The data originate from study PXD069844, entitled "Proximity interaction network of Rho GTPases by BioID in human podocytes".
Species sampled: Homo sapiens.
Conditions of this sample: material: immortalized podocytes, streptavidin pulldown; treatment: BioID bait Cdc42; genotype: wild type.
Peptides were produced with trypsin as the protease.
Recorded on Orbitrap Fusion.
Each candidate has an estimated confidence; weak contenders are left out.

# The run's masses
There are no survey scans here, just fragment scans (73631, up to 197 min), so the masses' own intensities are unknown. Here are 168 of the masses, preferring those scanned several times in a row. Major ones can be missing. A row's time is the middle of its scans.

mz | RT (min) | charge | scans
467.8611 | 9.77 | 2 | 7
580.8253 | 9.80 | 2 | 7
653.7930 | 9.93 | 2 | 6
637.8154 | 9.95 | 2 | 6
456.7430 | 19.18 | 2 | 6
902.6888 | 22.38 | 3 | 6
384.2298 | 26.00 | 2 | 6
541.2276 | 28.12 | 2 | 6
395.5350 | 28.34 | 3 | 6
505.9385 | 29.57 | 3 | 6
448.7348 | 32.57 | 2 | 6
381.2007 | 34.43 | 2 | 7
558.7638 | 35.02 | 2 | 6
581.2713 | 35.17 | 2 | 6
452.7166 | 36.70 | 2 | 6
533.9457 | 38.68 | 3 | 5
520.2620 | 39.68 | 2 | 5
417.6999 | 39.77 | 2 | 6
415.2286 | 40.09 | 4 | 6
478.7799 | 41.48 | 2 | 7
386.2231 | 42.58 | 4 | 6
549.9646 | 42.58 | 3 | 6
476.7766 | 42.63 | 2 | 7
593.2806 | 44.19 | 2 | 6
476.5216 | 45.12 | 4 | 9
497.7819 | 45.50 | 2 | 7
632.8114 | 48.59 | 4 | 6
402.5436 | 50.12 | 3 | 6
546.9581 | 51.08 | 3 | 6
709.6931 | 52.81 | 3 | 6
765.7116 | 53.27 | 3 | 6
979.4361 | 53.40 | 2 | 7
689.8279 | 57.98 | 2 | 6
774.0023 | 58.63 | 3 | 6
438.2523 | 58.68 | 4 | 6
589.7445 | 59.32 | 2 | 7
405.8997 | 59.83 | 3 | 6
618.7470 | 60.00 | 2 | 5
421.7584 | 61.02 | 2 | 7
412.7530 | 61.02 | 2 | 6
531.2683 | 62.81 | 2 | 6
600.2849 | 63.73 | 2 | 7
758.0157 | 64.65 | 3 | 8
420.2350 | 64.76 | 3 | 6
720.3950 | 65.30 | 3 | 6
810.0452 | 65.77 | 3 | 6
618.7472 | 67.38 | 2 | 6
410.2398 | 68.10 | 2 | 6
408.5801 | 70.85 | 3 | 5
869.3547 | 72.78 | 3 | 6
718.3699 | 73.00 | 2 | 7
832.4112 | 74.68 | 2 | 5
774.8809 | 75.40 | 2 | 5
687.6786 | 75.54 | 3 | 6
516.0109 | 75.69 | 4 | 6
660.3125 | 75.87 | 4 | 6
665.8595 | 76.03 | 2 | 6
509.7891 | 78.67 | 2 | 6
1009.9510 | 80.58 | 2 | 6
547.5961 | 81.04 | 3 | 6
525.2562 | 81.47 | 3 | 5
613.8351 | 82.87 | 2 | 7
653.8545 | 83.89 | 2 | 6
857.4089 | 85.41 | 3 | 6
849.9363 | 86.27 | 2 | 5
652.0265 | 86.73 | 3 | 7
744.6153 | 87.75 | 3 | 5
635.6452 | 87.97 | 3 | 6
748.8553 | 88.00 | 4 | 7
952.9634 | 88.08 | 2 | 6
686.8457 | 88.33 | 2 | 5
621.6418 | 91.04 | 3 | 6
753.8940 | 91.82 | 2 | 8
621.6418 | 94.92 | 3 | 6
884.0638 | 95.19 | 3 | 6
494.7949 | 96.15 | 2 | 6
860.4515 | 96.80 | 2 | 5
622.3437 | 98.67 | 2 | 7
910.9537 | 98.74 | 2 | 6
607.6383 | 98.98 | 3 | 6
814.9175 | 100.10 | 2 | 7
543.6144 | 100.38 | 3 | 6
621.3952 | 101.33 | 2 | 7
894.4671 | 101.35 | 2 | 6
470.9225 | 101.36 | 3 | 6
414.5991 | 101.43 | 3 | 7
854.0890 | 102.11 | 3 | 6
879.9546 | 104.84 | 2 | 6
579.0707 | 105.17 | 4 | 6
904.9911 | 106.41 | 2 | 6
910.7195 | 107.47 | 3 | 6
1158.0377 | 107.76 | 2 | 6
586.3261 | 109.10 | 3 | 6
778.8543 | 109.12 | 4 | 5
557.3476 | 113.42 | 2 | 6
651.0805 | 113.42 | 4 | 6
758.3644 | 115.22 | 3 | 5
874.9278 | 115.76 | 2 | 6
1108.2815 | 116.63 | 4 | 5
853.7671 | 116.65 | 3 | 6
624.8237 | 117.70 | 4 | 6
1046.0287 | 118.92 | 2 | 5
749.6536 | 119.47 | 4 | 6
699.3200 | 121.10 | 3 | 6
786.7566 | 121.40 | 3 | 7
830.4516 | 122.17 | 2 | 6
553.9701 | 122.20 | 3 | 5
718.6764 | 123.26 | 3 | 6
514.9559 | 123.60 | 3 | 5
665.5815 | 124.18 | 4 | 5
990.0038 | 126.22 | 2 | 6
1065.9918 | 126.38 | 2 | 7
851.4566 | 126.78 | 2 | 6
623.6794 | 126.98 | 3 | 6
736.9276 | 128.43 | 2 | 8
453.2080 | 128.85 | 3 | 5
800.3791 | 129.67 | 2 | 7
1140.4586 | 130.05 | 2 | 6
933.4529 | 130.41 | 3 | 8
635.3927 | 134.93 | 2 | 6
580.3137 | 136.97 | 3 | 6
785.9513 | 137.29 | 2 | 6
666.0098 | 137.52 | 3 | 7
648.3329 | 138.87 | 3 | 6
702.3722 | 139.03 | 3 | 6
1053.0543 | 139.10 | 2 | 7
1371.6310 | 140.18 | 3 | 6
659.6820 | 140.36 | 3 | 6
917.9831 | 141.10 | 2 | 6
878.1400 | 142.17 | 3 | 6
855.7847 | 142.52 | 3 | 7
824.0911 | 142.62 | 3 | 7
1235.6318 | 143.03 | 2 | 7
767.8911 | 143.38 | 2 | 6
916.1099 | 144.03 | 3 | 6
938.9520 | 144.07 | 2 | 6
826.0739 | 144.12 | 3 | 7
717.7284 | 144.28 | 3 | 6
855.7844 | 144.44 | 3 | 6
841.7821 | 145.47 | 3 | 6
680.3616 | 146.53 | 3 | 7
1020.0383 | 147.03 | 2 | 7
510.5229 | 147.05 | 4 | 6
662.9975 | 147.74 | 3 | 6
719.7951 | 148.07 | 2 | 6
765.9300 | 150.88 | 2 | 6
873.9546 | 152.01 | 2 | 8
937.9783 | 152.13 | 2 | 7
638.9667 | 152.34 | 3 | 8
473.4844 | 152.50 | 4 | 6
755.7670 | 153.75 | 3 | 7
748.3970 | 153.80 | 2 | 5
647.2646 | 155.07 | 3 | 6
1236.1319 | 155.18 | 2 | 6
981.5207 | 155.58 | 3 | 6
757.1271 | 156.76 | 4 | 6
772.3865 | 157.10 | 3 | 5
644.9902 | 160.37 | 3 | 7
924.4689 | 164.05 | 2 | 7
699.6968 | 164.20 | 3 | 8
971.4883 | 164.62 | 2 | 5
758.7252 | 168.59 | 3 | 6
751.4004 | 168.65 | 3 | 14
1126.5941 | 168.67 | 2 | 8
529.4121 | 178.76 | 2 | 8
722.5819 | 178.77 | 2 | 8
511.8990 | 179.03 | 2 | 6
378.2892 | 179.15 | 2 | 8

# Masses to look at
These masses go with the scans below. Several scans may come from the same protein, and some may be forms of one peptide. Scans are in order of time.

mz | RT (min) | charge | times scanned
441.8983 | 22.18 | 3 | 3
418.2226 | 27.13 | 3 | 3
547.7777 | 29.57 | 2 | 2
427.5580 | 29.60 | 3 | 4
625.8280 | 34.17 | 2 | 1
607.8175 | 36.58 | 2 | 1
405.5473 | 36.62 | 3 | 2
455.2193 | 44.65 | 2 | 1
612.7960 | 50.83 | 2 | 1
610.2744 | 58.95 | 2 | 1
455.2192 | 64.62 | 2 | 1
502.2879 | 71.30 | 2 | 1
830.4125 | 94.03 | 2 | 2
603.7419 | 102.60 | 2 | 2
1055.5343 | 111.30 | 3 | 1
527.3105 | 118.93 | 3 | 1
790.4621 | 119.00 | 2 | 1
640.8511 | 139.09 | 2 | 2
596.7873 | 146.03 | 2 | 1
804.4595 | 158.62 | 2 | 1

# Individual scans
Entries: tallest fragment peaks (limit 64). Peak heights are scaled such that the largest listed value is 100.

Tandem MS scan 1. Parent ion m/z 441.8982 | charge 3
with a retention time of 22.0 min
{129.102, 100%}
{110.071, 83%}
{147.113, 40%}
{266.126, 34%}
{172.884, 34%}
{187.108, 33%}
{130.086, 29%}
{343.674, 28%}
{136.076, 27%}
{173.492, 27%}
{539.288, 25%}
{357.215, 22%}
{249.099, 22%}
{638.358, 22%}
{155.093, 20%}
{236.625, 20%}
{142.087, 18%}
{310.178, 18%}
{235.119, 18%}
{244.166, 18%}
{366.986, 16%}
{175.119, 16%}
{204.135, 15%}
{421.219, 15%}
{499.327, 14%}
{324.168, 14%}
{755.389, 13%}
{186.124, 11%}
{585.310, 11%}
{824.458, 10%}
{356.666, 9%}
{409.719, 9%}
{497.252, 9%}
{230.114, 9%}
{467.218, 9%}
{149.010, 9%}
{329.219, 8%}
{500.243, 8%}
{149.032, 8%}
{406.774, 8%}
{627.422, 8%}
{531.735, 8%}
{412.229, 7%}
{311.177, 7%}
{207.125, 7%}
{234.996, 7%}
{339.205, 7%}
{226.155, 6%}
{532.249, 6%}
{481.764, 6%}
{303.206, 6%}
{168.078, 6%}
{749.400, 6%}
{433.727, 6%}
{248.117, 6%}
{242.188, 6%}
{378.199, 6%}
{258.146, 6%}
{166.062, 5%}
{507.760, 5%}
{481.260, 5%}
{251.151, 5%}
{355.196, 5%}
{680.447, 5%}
Interpreted peaks:
y1	147.11
y2	310.18
y4	539.29
y5	638.36
y6	824.46
y7^2+	481.26
b2	266.13
b4	500.24
b5^2+	343.67
b8^2+	507.76
y1-H2O	129.10
y1-NH3	130.09
y3-NH3	421.22
y9-NH3^2+	585.31
b2-H2O	248.12
b2-NH3	249.10
int. PHK[Carboxymethyl]VTQ	749.40
H immonium	110.07
Y immonium	136.08
Best candidate: HQPHK[Carboxymethyl]VTQYK
How sure: 75%

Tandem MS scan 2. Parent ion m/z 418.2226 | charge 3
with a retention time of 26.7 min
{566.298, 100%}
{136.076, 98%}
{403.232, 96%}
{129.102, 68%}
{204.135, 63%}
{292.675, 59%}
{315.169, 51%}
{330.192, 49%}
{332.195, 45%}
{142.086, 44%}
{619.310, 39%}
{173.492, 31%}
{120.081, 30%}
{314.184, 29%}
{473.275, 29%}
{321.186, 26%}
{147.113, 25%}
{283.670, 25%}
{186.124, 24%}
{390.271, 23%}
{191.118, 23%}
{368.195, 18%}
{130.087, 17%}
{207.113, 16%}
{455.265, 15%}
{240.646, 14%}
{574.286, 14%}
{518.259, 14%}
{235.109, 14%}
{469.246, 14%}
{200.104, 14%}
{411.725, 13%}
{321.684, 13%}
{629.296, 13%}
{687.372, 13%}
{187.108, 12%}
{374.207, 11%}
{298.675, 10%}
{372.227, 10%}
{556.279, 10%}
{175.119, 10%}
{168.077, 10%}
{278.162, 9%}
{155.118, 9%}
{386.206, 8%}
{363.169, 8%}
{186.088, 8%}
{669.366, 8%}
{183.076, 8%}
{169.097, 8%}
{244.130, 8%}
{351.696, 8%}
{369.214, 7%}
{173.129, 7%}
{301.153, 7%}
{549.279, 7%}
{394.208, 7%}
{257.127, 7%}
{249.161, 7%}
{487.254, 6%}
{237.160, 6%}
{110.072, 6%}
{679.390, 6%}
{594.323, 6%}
Interpreted peaks:
y1	147.11
y2	204.14
y3	332.20
y4	403.23
y5	566.30
b2	244.13
b3	372.23
b4	487.25
b5	574.29
b6	687.37
y1-H2O	129.10
y1-NH3	130.09
y2-H2O	186.12
y2-NH3	187.11
y3-H2O	314.18
y3-NH3	315.17
y4-NH3	386.21
b4-H2O	469.25
b5-H2O	556.28
b6-H2O	669.37
int. QG	186.09
int. AQ	200.10
int. YA-CO	207.11
int. YA	235.11
int. AQG	257.13
int. GKD	301.15
int. YAQ	363.17
Y immonium	136.08
Best candidate: K[Carboxymethyl]GKDSLYAQGK
How sure: 60%
Alternatives: KGK[Carboxymethyl]DSLYAQGK (prob. 10%)

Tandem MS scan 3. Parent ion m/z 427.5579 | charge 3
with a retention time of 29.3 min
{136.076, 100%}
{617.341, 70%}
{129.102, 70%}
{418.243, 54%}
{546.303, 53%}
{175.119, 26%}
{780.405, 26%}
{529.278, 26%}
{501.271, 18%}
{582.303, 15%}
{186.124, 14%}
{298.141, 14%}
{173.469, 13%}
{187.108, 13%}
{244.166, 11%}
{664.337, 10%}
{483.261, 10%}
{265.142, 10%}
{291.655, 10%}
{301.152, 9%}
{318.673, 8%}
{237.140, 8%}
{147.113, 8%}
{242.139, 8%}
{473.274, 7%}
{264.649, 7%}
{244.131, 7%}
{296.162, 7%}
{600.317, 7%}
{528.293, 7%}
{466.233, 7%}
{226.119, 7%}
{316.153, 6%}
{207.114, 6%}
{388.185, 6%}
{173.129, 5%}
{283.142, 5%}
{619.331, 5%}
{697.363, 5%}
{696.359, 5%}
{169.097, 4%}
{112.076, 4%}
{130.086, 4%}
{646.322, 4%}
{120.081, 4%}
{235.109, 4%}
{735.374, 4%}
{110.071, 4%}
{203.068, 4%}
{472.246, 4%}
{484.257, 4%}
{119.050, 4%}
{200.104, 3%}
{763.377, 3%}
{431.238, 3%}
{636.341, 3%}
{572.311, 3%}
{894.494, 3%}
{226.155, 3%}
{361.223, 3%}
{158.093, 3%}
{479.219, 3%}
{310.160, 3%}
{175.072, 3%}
Interpreted peaks:
y1	175.12
y2	361.22
y3	418.24
y4	546.30
y5	617.34
y6	780.41
b2	186.12
b3	301.15
b4	388.19
b5	501.27
b6	664.34
b7	735.37
y1-NH3	158.09
y4-H2O	528.29
y4-NH3	529.28
y4-NH3^2+	265.14
y5-NH3	600.32
y6-NH3	763.38
b2-NH3	169.10
b3-H2O	283.14
b5-H2O	483.26
b6-H2O	646.32
a5	473.27
a6	636.34
int. DS-CO	175.07
int. AQ	200.10
int. DS	203.07
int. YA-CO	207.11
int. YA	235.11
int. KD	244.13
int. DSL-H2O	298.14
int. DSL	316.15
int. DSLY	479.22
Y immonium	136.08
Best candidate: GKDSLYAQGK[Carboxymethyl]R
How sure: 75%

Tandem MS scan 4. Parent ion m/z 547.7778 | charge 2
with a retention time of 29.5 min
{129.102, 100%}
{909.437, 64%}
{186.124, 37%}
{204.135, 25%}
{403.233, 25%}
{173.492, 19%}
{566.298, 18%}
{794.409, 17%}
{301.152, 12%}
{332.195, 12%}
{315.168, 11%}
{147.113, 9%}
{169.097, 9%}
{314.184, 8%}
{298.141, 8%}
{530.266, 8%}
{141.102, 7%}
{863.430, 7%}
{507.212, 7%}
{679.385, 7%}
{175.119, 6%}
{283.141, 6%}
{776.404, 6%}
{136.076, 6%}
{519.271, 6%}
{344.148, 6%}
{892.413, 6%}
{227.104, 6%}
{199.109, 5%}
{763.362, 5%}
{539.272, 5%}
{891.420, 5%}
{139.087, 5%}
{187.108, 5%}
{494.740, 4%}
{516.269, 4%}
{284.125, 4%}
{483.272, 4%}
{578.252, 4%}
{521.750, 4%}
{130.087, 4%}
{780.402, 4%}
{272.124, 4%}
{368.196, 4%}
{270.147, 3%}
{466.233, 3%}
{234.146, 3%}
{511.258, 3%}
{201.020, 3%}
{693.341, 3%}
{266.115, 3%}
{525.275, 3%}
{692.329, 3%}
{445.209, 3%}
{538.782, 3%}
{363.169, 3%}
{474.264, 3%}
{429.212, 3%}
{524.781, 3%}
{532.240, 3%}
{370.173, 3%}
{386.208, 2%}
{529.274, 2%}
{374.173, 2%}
Interpreted peaks:
y1	147.11
y2	204.14
y3	332.20
y4	403.23
y5	566.30
y6	679.39
y7	794.41
y8	909.44
y9^2+	519.27
b2	186.12
b3	301.15
b6	692.33
b7	763.36
b8	891.42
y1-H2O	129.10
y1-NH3	130.09
y2-NH3	187.11
y3-H2O	314.18
y3-NH3	315.17
y4-NH3	386.21
y7-H2O	776.40
y8-NH3	892.41
b2-NH3	169.10
b3-H2O	283.14
b3-NH3	284.13
b5-H2O	511.26
a8	863.43
precursor-H2O^2+	538.78
precursor-NH3^2+	539.27
int. DS[Formyl]L	344.15
int. YAQ	363.17
int. DS[Formyl]LY	507.21
Y immonium	136.08
Best candidate: GKDS[Formyl]LYAQGK
How sure: 90%

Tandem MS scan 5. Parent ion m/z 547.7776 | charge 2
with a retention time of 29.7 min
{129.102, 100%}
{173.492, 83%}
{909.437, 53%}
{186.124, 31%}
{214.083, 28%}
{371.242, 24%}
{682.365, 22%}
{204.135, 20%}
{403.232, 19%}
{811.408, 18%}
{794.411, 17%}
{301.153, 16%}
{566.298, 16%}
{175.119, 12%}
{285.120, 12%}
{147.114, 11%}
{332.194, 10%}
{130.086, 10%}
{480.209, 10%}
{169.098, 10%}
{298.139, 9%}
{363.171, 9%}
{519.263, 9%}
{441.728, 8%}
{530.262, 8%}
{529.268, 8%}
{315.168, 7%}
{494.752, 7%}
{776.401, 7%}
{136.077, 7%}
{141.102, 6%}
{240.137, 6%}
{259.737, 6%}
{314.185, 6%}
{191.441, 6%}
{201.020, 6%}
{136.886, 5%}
Same precursor as scan 4 and at about the same time. Recurring here: scan 4's b3, y1, y2, y3, y4, y5, y7 and y8.
Interpreted peaks:
y1	147.11
y2	204.14
y3	332.19
y4	403.23
y5	566.30
y7	794.41
y8	909.44
b2	186.12
b3	301.15
b5	529.27
y1-H2O	129.10
y1-NH3	130.09
y3-H2O	314.19
y3-NH3	315.17
y7-H2O	776.40
b2-NH3	169.10
int. YAQ	363.17
Y immonium	136.08
Best candidate: GKDS[Formyl]LYAQGK
How sure: 90%

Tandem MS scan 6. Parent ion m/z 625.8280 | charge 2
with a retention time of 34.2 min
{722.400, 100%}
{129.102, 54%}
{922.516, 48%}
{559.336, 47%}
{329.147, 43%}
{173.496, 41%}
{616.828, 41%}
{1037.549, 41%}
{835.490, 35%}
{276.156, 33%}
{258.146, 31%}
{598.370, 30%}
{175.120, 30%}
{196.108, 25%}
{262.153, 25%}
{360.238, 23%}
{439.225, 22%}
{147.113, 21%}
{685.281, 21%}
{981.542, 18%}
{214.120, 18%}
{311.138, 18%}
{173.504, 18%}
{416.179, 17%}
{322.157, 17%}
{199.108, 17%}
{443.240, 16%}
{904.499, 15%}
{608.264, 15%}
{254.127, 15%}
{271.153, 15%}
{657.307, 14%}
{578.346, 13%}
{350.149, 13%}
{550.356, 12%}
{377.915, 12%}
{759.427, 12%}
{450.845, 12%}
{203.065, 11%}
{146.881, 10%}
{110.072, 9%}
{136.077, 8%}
Relative to scan 4, the neutral mass is about 156.10 Da heavier. Shifted by that mass: that scan's y2 to 360.24 (y3 here), y4 to 559.34 (y5 here), y5 to 722.40 (y6 here), y6 to 835.49 (y7 here).
Interpreted peaks:
y1	175.12
y3	360.24
y5	559.34
y6	722.40
y7	835.49
y8	922.52
y9	1037.55
b2	214.12
b3	329.15
b4	416.18
y8-H2O	904.50
b2-H2O	196.11
b3-H2O	311.14
precursor-H2O^2+	616.83
int. DS	203.07
Y immonium	136.08
Best candidate: [Formyl]-GKDSLYAQGKR
How sure: 80%

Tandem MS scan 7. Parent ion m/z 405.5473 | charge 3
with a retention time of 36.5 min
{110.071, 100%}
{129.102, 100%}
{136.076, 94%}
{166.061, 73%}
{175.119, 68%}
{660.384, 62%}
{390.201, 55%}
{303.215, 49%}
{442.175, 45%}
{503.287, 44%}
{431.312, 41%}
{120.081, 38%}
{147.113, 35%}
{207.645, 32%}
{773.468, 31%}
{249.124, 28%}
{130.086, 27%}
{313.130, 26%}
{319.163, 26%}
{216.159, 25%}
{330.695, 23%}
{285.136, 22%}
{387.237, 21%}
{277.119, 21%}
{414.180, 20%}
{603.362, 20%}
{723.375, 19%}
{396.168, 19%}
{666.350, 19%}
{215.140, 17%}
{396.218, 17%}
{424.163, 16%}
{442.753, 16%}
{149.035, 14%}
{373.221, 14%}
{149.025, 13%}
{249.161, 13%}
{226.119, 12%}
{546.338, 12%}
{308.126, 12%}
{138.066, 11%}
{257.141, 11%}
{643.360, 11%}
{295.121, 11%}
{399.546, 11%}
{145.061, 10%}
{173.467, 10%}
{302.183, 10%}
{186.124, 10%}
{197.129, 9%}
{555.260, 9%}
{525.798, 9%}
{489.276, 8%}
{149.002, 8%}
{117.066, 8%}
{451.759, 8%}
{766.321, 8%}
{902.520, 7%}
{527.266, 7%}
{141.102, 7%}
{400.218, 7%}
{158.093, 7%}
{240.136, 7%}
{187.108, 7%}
Interpreted peaks:
y1	175.12
y2	303.22
y3	431.31
y3^2+	216.16
y4	546.34
y5	603.36
y5^2+	302.18
y6	660.38
y6^2+	330.70
y7	773.47
y7^2+	387.24
y8^2+	451.76
b1	166.06
b2	313.13
b3	442.18
b4	555.26
y1-NH3	158.09
y3-NH3^2+	207.65
y6-NH3	643.36
y8-H2O^2+	442.75
b2-H2O	295.12
b3-H2O	424.16
b7-H2O	766.32
a1	138.07
a2	285.14
a3	414.18
a4	527.27
precursor-H2O^3+	399.55
int. FE-CO	249.12
int. FE	277.12
H immonium	110.07
F immonium	120.08
Best candidate: [Formyl]-HFELGGDKKR
How sure: 90%

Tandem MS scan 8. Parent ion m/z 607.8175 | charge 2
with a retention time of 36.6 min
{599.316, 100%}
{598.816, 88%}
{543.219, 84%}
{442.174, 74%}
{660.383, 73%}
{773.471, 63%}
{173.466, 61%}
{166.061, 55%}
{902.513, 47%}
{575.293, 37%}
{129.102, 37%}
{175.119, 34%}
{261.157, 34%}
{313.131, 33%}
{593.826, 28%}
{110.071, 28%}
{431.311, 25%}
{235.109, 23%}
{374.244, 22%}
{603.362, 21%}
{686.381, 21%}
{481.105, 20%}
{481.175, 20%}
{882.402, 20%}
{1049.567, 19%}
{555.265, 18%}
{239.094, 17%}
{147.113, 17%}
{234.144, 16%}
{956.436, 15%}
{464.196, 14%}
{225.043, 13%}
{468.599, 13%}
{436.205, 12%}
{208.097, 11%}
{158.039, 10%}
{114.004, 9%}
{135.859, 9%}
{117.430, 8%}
Same neutral mass as scan 7, at another charge and at about the same time. Shared peaks include that scan's b2, b3, b4, y1, y3, y5, y6 and y7.
Interpreted peaks:
y1	175.12
y3	431.31
y5	603.36
y6	660.38
y7	773.47
y8	902.51
y9	1049.57
b1	166.06
b2	313.13
b3	442.17
b4	555.27
precursor-H2O^2+	598.82
precursor-NH3^2+	599.32
H immonium	110.07
Best candidate: [Formyl]-HFELGGDKKR
How sure: 90%

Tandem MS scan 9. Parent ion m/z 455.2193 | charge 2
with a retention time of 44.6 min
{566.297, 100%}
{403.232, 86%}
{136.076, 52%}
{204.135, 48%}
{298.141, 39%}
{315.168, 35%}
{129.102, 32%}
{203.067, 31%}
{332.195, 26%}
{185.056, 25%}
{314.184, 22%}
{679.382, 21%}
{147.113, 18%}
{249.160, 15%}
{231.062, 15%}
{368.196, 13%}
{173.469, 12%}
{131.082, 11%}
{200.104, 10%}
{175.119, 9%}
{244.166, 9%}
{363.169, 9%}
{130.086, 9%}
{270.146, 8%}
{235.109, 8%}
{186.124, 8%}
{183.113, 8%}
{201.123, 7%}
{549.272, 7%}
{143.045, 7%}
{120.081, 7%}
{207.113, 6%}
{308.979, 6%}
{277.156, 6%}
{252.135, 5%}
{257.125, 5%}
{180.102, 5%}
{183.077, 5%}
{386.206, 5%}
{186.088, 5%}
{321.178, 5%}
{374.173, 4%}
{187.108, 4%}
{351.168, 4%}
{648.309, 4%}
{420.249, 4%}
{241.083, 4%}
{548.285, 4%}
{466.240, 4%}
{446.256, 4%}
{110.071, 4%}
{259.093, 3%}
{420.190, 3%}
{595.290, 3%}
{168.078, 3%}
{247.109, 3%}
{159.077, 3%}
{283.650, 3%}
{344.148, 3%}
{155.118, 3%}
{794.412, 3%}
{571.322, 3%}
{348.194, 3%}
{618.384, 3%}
Compared with scan 5, the neutral mass is about 185.12 Da lighter. Recurring here: scan 5's y1, y2, y3, y4 and y5. Shifted by that mass: scan 5's b5 to 344.15 (b3 here).
Interpreted peaks:
y1	147.11
y2	204.14
y3	332.20
y4	403.23
y5	566.30
y5^2+	283.65
y6	679.38
b2	231.06
b3	344.15
y1-H2O	129.10
y1-NH3	130.09
y2-H2O	186.12
y2-NH3	187.11
y3-H2O	314.18
y3-NH3	315.17
y4-NH3	386.21
y5-NH3	549.27
a2	203.07
int. SL-H2O	183.11
int. QG	186.09
int. AQ	200.10
int. SL	201.12
int. YA-CO	207.11
int. YA	235.11
int. LY-CO	249.16
int. AQG	257.13
int. LY	277.16
int. LYA	348.19
int. YAQ	363.17
int. YAQG	420.19
Y immonium	136.08
Best candidate: [Formyl]-DSLYAQGK
How sure: 70%
Alternatives: DS[Formyl]LYAQGK (prob. 20%)

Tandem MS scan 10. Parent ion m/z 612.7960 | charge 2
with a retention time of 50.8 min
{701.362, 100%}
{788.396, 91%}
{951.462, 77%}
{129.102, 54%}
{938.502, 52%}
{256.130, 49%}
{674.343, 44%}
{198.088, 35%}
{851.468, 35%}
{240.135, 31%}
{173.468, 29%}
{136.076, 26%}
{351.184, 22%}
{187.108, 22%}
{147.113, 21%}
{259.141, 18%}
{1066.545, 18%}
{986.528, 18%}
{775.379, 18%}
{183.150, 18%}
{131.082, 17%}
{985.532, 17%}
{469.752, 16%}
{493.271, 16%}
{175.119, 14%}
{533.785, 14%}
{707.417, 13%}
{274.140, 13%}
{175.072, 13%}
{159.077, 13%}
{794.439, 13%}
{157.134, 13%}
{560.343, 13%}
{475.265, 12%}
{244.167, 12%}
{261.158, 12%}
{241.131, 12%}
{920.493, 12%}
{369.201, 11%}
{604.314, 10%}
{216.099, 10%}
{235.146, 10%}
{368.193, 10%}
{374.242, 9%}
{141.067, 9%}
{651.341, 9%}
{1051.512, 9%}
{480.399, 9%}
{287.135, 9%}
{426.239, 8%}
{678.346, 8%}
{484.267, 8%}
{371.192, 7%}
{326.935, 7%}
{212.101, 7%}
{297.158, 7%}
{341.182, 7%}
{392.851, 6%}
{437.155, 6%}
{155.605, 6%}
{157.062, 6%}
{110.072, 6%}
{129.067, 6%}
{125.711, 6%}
Interpreted peaks:
y1	175.12
y4	475.27
y5	604.31
y6	701.36
y6^2+	351.18
y7	788.40
y8	951.46
b2	175.07
b3	274.14
b2-H2O	157.06
b3-H2O	256.13
Y immonium	136.08
Best candidate: SSVYSPESNVR
How sure: 99%

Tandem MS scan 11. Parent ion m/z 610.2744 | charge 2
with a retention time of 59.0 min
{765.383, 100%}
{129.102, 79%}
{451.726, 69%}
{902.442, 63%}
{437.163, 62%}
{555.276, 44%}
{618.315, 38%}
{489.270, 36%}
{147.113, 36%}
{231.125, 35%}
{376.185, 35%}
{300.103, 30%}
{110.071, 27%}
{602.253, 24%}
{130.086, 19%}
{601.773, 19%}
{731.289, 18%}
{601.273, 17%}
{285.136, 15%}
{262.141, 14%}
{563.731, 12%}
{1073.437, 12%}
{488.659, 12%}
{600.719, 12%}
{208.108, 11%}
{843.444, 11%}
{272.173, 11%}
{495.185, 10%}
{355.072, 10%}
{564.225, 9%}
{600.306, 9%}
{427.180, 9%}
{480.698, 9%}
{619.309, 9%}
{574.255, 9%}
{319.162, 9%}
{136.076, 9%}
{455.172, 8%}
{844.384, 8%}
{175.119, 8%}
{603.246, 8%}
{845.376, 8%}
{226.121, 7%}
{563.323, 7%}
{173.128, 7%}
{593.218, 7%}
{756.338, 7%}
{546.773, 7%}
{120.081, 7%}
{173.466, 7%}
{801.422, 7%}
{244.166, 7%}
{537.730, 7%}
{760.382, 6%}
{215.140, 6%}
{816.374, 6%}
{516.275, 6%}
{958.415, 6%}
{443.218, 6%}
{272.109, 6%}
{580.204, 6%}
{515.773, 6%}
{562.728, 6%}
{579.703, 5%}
Interpreted peaks:
y1	147.11
y2	262.14
y3	319.16
y4	376.19
y5	489.27
y6	618.32
y7	765.38
y8	902.44
y8^2+	451.73
y9^2+	515.77
b3	455.17
b5	731.29
b8	958.42
b9	1073.44
y1-H2O	129.10
y1-NH3	130.09
y6-H2O	600.31
b2-H2O	300.10
b3-H2O	437.16
a3	427.18
precursor-H2O^2+	601.27
int. HF	285.14
H immonium	110.07
F immonium	120.08
y9^2+ M+1	516.28
precursor-H2O^2+ M+1	601.77
Best candidate: [Formyl]-C[Carboxymethyl]KHFELGGDK
How sure: 85%

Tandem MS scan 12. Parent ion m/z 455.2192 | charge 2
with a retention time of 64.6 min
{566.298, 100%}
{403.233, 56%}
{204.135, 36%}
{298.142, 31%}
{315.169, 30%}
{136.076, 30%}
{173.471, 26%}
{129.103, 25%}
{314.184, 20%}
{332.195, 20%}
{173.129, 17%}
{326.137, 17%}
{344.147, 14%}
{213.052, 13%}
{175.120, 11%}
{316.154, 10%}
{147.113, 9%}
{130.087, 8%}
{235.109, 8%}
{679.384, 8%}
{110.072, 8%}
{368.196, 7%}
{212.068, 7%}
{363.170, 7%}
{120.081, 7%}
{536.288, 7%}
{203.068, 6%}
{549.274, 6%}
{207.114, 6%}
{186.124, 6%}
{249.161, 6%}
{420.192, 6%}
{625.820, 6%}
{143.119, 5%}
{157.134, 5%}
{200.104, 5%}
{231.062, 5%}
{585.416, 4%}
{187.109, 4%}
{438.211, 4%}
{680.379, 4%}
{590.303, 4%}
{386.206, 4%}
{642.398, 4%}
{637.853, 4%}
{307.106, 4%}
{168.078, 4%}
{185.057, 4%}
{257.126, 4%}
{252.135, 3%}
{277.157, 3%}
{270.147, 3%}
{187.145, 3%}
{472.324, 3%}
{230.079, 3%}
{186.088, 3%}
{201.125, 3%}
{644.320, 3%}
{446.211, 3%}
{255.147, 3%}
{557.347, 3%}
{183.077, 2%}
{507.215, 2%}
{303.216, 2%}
Relative to scan 5, the neutral mass is about 185.12 Da lighter. Shared peaks include scan 5's y1, y2, y3, y4 and y5. Shifted by that mass: that scan's b5 to 344.15 (b3 here).
Interpreted peaks:
y1	147.11
y2	204.14
y3	332.20
y4	403.23
y5	566.30
y6	679.38
b2	231.06
b3	344.15
b4	507.22
y1-H2O	129.10
y1-NH3	130.09
y2-H2O	186.12
y2-NH3	187.11
y3-H2O	314.18
y3-NH3	315.17
y4-NH3	386.21
y5-NH3	549.27
b2-H2O	213.05
b3-H2O	326.14
a2	203.07
a3	316.15
int. SL-CO	173.13
int. QG	186.09
int. AQ	200.10
int. SL	201.13
int. YA-CO	207.11
int. YA	235.11
int. LY-CO	249.16
int. AQG	257.13
int. LY	277.16
int. YAQ	363.17
int. YAQG	420.19
Y immonium	136.08
Best candidate: [Formyl]-DSLYAQGK
How sure: 85%

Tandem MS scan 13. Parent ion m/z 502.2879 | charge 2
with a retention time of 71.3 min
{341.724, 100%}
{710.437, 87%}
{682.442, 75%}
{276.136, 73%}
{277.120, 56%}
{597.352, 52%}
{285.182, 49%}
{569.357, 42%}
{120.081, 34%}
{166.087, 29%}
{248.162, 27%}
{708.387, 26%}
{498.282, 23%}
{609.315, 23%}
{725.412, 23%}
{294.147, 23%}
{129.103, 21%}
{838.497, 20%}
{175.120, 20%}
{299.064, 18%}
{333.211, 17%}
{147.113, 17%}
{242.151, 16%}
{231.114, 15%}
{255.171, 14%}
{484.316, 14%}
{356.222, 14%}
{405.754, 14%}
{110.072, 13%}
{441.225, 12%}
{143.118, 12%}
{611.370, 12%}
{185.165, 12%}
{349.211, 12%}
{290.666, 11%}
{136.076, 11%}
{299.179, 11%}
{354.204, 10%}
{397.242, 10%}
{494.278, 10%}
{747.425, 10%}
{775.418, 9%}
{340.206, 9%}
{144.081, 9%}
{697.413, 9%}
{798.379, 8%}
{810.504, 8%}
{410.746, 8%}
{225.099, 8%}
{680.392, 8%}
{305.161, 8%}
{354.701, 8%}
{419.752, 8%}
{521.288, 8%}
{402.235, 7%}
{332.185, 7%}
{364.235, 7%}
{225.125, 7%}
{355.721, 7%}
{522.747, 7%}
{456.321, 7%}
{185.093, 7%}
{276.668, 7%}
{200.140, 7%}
Interpreted peaks:
y1	166.09
y2	294.15
b4	498.28
b5	597.35
b5^2+	299.18
b6	710.44
b6^2+	355.72
b7	838.50
b7^2+	419.75
y2-H2O	276.14
y2-NH3	277.12
b5-NH3^2+	290.67
b7-H2O^2+	410.75
a5	569.36
a6	682.44
a7	810.50
F immonium	120.08
Best candidate: [Formyl]-RKGQVIQF
How sure: 65%
Alternatives: RK[Formyl]GQVIQF (prob. 5%)

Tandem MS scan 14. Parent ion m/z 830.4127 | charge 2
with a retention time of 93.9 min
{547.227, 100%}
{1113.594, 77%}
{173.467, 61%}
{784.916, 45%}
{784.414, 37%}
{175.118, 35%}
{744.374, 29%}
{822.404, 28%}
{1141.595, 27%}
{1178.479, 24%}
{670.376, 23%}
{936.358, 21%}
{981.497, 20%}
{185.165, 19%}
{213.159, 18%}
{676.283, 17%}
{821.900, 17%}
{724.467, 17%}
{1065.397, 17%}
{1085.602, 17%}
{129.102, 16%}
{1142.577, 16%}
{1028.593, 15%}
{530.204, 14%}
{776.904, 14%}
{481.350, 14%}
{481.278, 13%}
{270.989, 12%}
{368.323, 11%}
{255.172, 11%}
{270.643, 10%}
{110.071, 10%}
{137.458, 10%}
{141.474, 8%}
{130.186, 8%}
Interpreted peaks:
y1	175.12
y4	547.23
y7	936.36
y8	1065.40
y9	1178.48
b2	213.16
b6	724.47
b9	1113.59
y4-NH3	530.20
a2	185.17
a9	1085.60
precursor-NH3^2+	821.90
precursor-NH3^2+ M+1	822.40
Best candidate: IVLRLEC[Carboxymethyl]VEPNC[Carboxymethyl]R
How sure: 99%

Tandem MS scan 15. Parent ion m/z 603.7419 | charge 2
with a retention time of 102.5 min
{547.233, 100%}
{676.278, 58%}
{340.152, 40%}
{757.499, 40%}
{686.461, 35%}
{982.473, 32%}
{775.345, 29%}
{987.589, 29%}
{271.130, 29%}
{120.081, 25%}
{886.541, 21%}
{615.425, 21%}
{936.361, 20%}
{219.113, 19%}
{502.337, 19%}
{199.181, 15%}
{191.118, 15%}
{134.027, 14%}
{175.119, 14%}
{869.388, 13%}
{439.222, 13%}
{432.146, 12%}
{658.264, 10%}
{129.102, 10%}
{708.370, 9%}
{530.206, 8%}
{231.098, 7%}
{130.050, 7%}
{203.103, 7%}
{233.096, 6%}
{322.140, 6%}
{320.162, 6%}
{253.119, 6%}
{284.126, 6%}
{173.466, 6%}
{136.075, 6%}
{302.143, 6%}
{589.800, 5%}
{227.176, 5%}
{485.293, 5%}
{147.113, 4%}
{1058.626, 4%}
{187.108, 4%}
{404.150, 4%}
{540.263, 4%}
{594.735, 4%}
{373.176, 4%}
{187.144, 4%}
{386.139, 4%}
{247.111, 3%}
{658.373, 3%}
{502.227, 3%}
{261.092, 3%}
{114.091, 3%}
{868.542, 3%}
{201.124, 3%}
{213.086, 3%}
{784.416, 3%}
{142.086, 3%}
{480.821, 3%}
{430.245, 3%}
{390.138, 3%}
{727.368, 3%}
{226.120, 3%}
Compared with scan 14, the neutral mass is about 453.34 Da lighter. The peaks in common include scan 14's y1, y4 and y7. Shifted by that mass: that scan's b6 to 271.13 (b2 here).
Interpreted peaks:
y1	175.12
y4	547.23
y5	676.28
y6	775.35
y7	936.36
b1	142.09
b2	271.13
b3	432.15
y4-NH3	530.21
y5-H2O	658.26
b2-H2O	253.12
a1	114.09
a3	404.15
precursor-H2O^2+	594.74
int. EC[Carboxymethyl]V	390.14
Best candidate: [Formyl]-LEC[Carboxymethyl]VEPNC[Carboxymethyl]R
How sure: 85%

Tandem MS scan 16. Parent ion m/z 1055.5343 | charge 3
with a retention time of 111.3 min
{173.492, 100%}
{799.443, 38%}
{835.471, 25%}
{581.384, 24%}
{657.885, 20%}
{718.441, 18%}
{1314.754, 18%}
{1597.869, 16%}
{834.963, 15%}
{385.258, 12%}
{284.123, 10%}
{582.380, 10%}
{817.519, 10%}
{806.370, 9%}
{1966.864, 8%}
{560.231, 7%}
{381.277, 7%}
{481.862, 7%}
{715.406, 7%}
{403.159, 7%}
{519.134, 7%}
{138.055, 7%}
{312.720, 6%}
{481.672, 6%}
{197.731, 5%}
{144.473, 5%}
Interpreted peaks:
y3	385.26
y5	581.38
y6	718.44
y7	817.52
y12	1314.75
y12^2+	657.89
y13^2+	715.41
y15	1597.87
y15^2+	799.44
y16^2+	834.96
b6-H2O	560.23
y16^2+ M+1	835.47
Best candidate: SSSSQTLTQFDSNIAPADPDTAIVHPVPIR
How sure: 90%

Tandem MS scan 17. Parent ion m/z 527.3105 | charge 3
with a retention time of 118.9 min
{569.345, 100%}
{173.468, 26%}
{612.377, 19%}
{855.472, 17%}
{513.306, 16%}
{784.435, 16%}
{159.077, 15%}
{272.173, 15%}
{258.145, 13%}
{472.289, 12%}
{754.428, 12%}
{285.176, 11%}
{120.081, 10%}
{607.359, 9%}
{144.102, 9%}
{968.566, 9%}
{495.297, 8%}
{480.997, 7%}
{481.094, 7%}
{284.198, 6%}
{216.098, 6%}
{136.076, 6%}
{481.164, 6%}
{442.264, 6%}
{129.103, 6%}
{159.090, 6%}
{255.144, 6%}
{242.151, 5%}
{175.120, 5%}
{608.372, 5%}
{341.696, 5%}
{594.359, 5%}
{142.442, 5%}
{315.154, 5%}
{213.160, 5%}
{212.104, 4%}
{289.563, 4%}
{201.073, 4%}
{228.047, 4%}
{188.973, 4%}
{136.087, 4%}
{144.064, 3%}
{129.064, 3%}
Interpreted peaks:
y1	175.12
y2	272.17
y4	472.29
y5	569.35
y5^2+	285.18
y7	784.44
y8	855.47
y9	968.57
b2	159.08
b3	258.15
b5	442.26
b6	513.31
b7	612.38
y2-NH3	255.14
b6-H2O	495.30
b7-H2O	594.36
int. VL	213.16
int. SQ	216.10
int. AAV	242.15
int. VLA	284.20
Best candidate: TGVLAAVLASQPSIPR
How sure: 99%

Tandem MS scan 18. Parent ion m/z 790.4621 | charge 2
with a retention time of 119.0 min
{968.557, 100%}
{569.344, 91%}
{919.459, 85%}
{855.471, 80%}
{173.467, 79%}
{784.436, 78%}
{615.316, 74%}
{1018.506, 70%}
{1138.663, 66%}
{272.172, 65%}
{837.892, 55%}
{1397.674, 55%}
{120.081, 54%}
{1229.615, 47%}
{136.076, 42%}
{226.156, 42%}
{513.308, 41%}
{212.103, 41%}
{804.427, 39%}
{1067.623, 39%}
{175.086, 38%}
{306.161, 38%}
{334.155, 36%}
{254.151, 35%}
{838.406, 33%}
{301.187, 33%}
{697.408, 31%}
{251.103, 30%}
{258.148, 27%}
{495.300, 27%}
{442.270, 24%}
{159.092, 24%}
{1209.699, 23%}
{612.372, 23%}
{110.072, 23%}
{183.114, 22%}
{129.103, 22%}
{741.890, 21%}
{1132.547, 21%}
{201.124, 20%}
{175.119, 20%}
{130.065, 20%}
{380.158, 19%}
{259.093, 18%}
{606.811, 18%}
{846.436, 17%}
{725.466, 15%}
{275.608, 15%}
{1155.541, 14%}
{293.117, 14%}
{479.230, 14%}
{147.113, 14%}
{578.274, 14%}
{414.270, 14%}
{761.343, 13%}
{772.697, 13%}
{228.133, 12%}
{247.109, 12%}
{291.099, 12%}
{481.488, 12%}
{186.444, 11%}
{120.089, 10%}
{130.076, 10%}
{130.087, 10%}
The same neutral mass as scan 17, at another charge and at about the same time. The peaks in common include that scan's b6, b7, y1, y2, y5, y7, y8 and y9.
Interpreted peaks:
y1	175.12
y2	272.17
y5	569.34
y6	697.41
y7	784.44
y8	855.47
y9	968.56
y10	1067.62
y11	1138.66
y12	1209.70
b3	258.15
b5	442.27
b6	513.31
b7	612.37
b8	725.47
b6-H2O	495.30
a5	414.27
Best candidate: TGVLAAVLASQPSIPR
How sure: 95%

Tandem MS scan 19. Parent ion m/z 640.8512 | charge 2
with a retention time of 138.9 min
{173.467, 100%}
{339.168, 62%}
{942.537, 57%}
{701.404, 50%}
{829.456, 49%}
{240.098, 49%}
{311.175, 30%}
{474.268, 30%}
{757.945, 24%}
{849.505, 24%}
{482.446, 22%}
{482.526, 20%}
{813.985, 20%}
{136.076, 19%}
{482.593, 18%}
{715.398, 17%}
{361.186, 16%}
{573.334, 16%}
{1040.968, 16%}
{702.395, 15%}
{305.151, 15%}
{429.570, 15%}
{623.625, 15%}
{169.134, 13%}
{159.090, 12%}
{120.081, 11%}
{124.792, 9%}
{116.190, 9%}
Interpreted peaks:
y10	942.54
b2	240.10
b3	339.17
a3	311.18
Best candidate: [Gln->pyro-Glu]-QQVGTLRGLPTGA
How sure: 60%

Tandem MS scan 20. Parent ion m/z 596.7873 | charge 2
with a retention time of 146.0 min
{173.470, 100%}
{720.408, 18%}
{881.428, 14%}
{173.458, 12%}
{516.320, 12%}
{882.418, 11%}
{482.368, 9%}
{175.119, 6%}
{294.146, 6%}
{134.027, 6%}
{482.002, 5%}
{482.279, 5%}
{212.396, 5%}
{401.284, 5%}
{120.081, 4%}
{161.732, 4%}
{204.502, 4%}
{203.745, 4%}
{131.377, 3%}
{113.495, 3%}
Interpreted peaks:
y1	175.12
y3	401.28
y4	516.32
y6	720.41
y7	881.43
b3-H2O	294.15
F immonium	120.08
Best candidate: [Gln->pyro-Glu]-QTVC[Carboxymethyl]GFDLLR
How sure: 99%

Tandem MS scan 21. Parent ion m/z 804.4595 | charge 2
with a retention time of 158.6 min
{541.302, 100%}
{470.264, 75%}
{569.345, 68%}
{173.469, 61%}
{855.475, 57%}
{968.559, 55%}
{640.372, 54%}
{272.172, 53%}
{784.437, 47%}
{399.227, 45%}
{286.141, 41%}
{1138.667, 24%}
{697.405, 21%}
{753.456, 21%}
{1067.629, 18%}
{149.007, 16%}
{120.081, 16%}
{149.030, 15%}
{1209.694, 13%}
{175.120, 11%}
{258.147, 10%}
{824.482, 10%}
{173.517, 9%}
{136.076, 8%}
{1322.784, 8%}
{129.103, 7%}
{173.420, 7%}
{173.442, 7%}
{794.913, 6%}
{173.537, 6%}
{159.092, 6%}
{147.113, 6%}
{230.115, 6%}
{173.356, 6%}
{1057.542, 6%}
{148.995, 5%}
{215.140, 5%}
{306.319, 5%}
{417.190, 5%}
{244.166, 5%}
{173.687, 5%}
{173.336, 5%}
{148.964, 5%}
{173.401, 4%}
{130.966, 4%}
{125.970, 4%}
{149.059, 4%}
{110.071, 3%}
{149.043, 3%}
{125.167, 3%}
Relative to scan 17, this peptide measures about 27.99 Da heavier. Recurring here: that scan's y1, y2, y5, y7, y8 and y9. Moved by the same mass: that scan's b3 to 286.14, b5 to 470.26, b6 to 541.30, b7 to 640.37.
Interpreted peaks:
y1	175.12
y2	272.17
y5	569.35
y6	697.41
y7	784.44
y8	855.48
y9	968.56
y10	1067.63
y11	1138.67
y12	1209.69
y13	1322.78
b3	286.14
b4	399.23
b5	470.26
b6	541.30
b7	640.37
b8	753.46
a3	258.15
Best candidate: [Formyl]-TGVLAAVLASQPSIPR
How sure: 90%

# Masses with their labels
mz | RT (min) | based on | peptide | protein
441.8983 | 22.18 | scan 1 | HQPHK[Carboxymethyl]VTQYK (uncertain) | RPL36A (or a close relative), if the peptide is right
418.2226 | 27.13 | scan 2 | K[Carboxymethyl]GKDSLYAQGK (uncertain) | RPL36A, if the peptide is right
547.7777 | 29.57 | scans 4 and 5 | GKDS[Formyl]LYAQGK | RPL36A
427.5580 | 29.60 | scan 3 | GKDSLYAQGK[Carboxymethyl]R (uncertain) | RPL36A, if the peptide is right
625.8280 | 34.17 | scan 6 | [Formyl]-GKDSLYAQGKR (uncertain) | RPL36A, if the peptide is right
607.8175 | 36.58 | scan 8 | [Formyl]-HFELGGDKKR | RPL36A (or a close relative)
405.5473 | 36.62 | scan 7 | [Formyl]-HFELGGDKKR | RPL36A (or a close relative)
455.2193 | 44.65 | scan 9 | [Formyl]-DSLYAQGK (site uncertain) | RPL36A
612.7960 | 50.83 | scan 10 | SSVYSPESNVR | PPIP5K2
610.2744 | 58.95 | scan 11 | [Formyl]-C[Carboxymethyl]KHFELGGDK | RPL36A (or a close relative)
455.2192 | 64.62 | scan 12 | [Formyl]-DSLYAQGK | RPL36A
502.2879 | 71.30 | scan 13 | [Formyl]-RKGQVIQF (uncertain) | RPL36A (or a close relative), if the peptide is right
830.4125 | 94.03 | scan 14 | IVLRLEC[Carboxymethyl]VEPNC[Carboxymethyl]R | RPL36A (or a close relative)
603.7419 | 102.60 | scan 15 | [Formyl]-LEC[Carboxymethyl]VEPNC[Carboxymethyl]R | RPL36A (or a close relative)
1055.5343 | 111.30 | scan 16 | SSSSQTLTQFDSNIAPADPDTAIVHPVPIR | REPS1
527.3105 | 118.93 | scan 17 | TGVLAAVLASQPSIPR | REPS1
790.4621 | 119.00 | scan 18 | TGVLAAVLASQPSIPR | REPS1
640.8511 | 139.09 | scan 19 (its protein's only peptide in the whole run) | [Gln->pyro-Glu]-QQVGTLRGLPTGA (uncertain) | KLHL40, if the peptide is right (rests on one peptide)
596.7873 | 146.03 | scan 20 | [Gln->pyro-Glu]-QTVC[Carboxymethyl]GFDLLR | PPIP5K2 (or a close relative)
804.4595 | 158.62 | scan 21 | [Formyl]-TGVLAAVLASQPSIPR | REPS1

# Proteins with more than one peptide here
- Scans 4, 5, 7, 8, 9, 11, 12, 14 and 15: 6 peptides of Large ribosomal subunit protein eL42 (RPL36A, P83881). These scans cover residues 29-38, 66-78 and 88-99 of its 106 residues. 4 of the peptides could also come from a close relative. Scans 1, 2, 3, 6 and 13 may belong here too.
- Scans 10 and 20: 2 peptides of Inositol hexakisphosphate and diphosphoinositol-pentakisphosphate kinase 2 (PPIP5K2, O43314). These scans cover residues 219-229 and 303-312 of its 1243 residues. 1 of the peptides could also come from a close relative.
- Scans 16, 17, 18 and 21: 2 peptides of RalBP1-associated Eps domain-containing protein 1 (REPS1, Q96D71). These scans cover residues 428-457 and 724-739 of its 796 residues.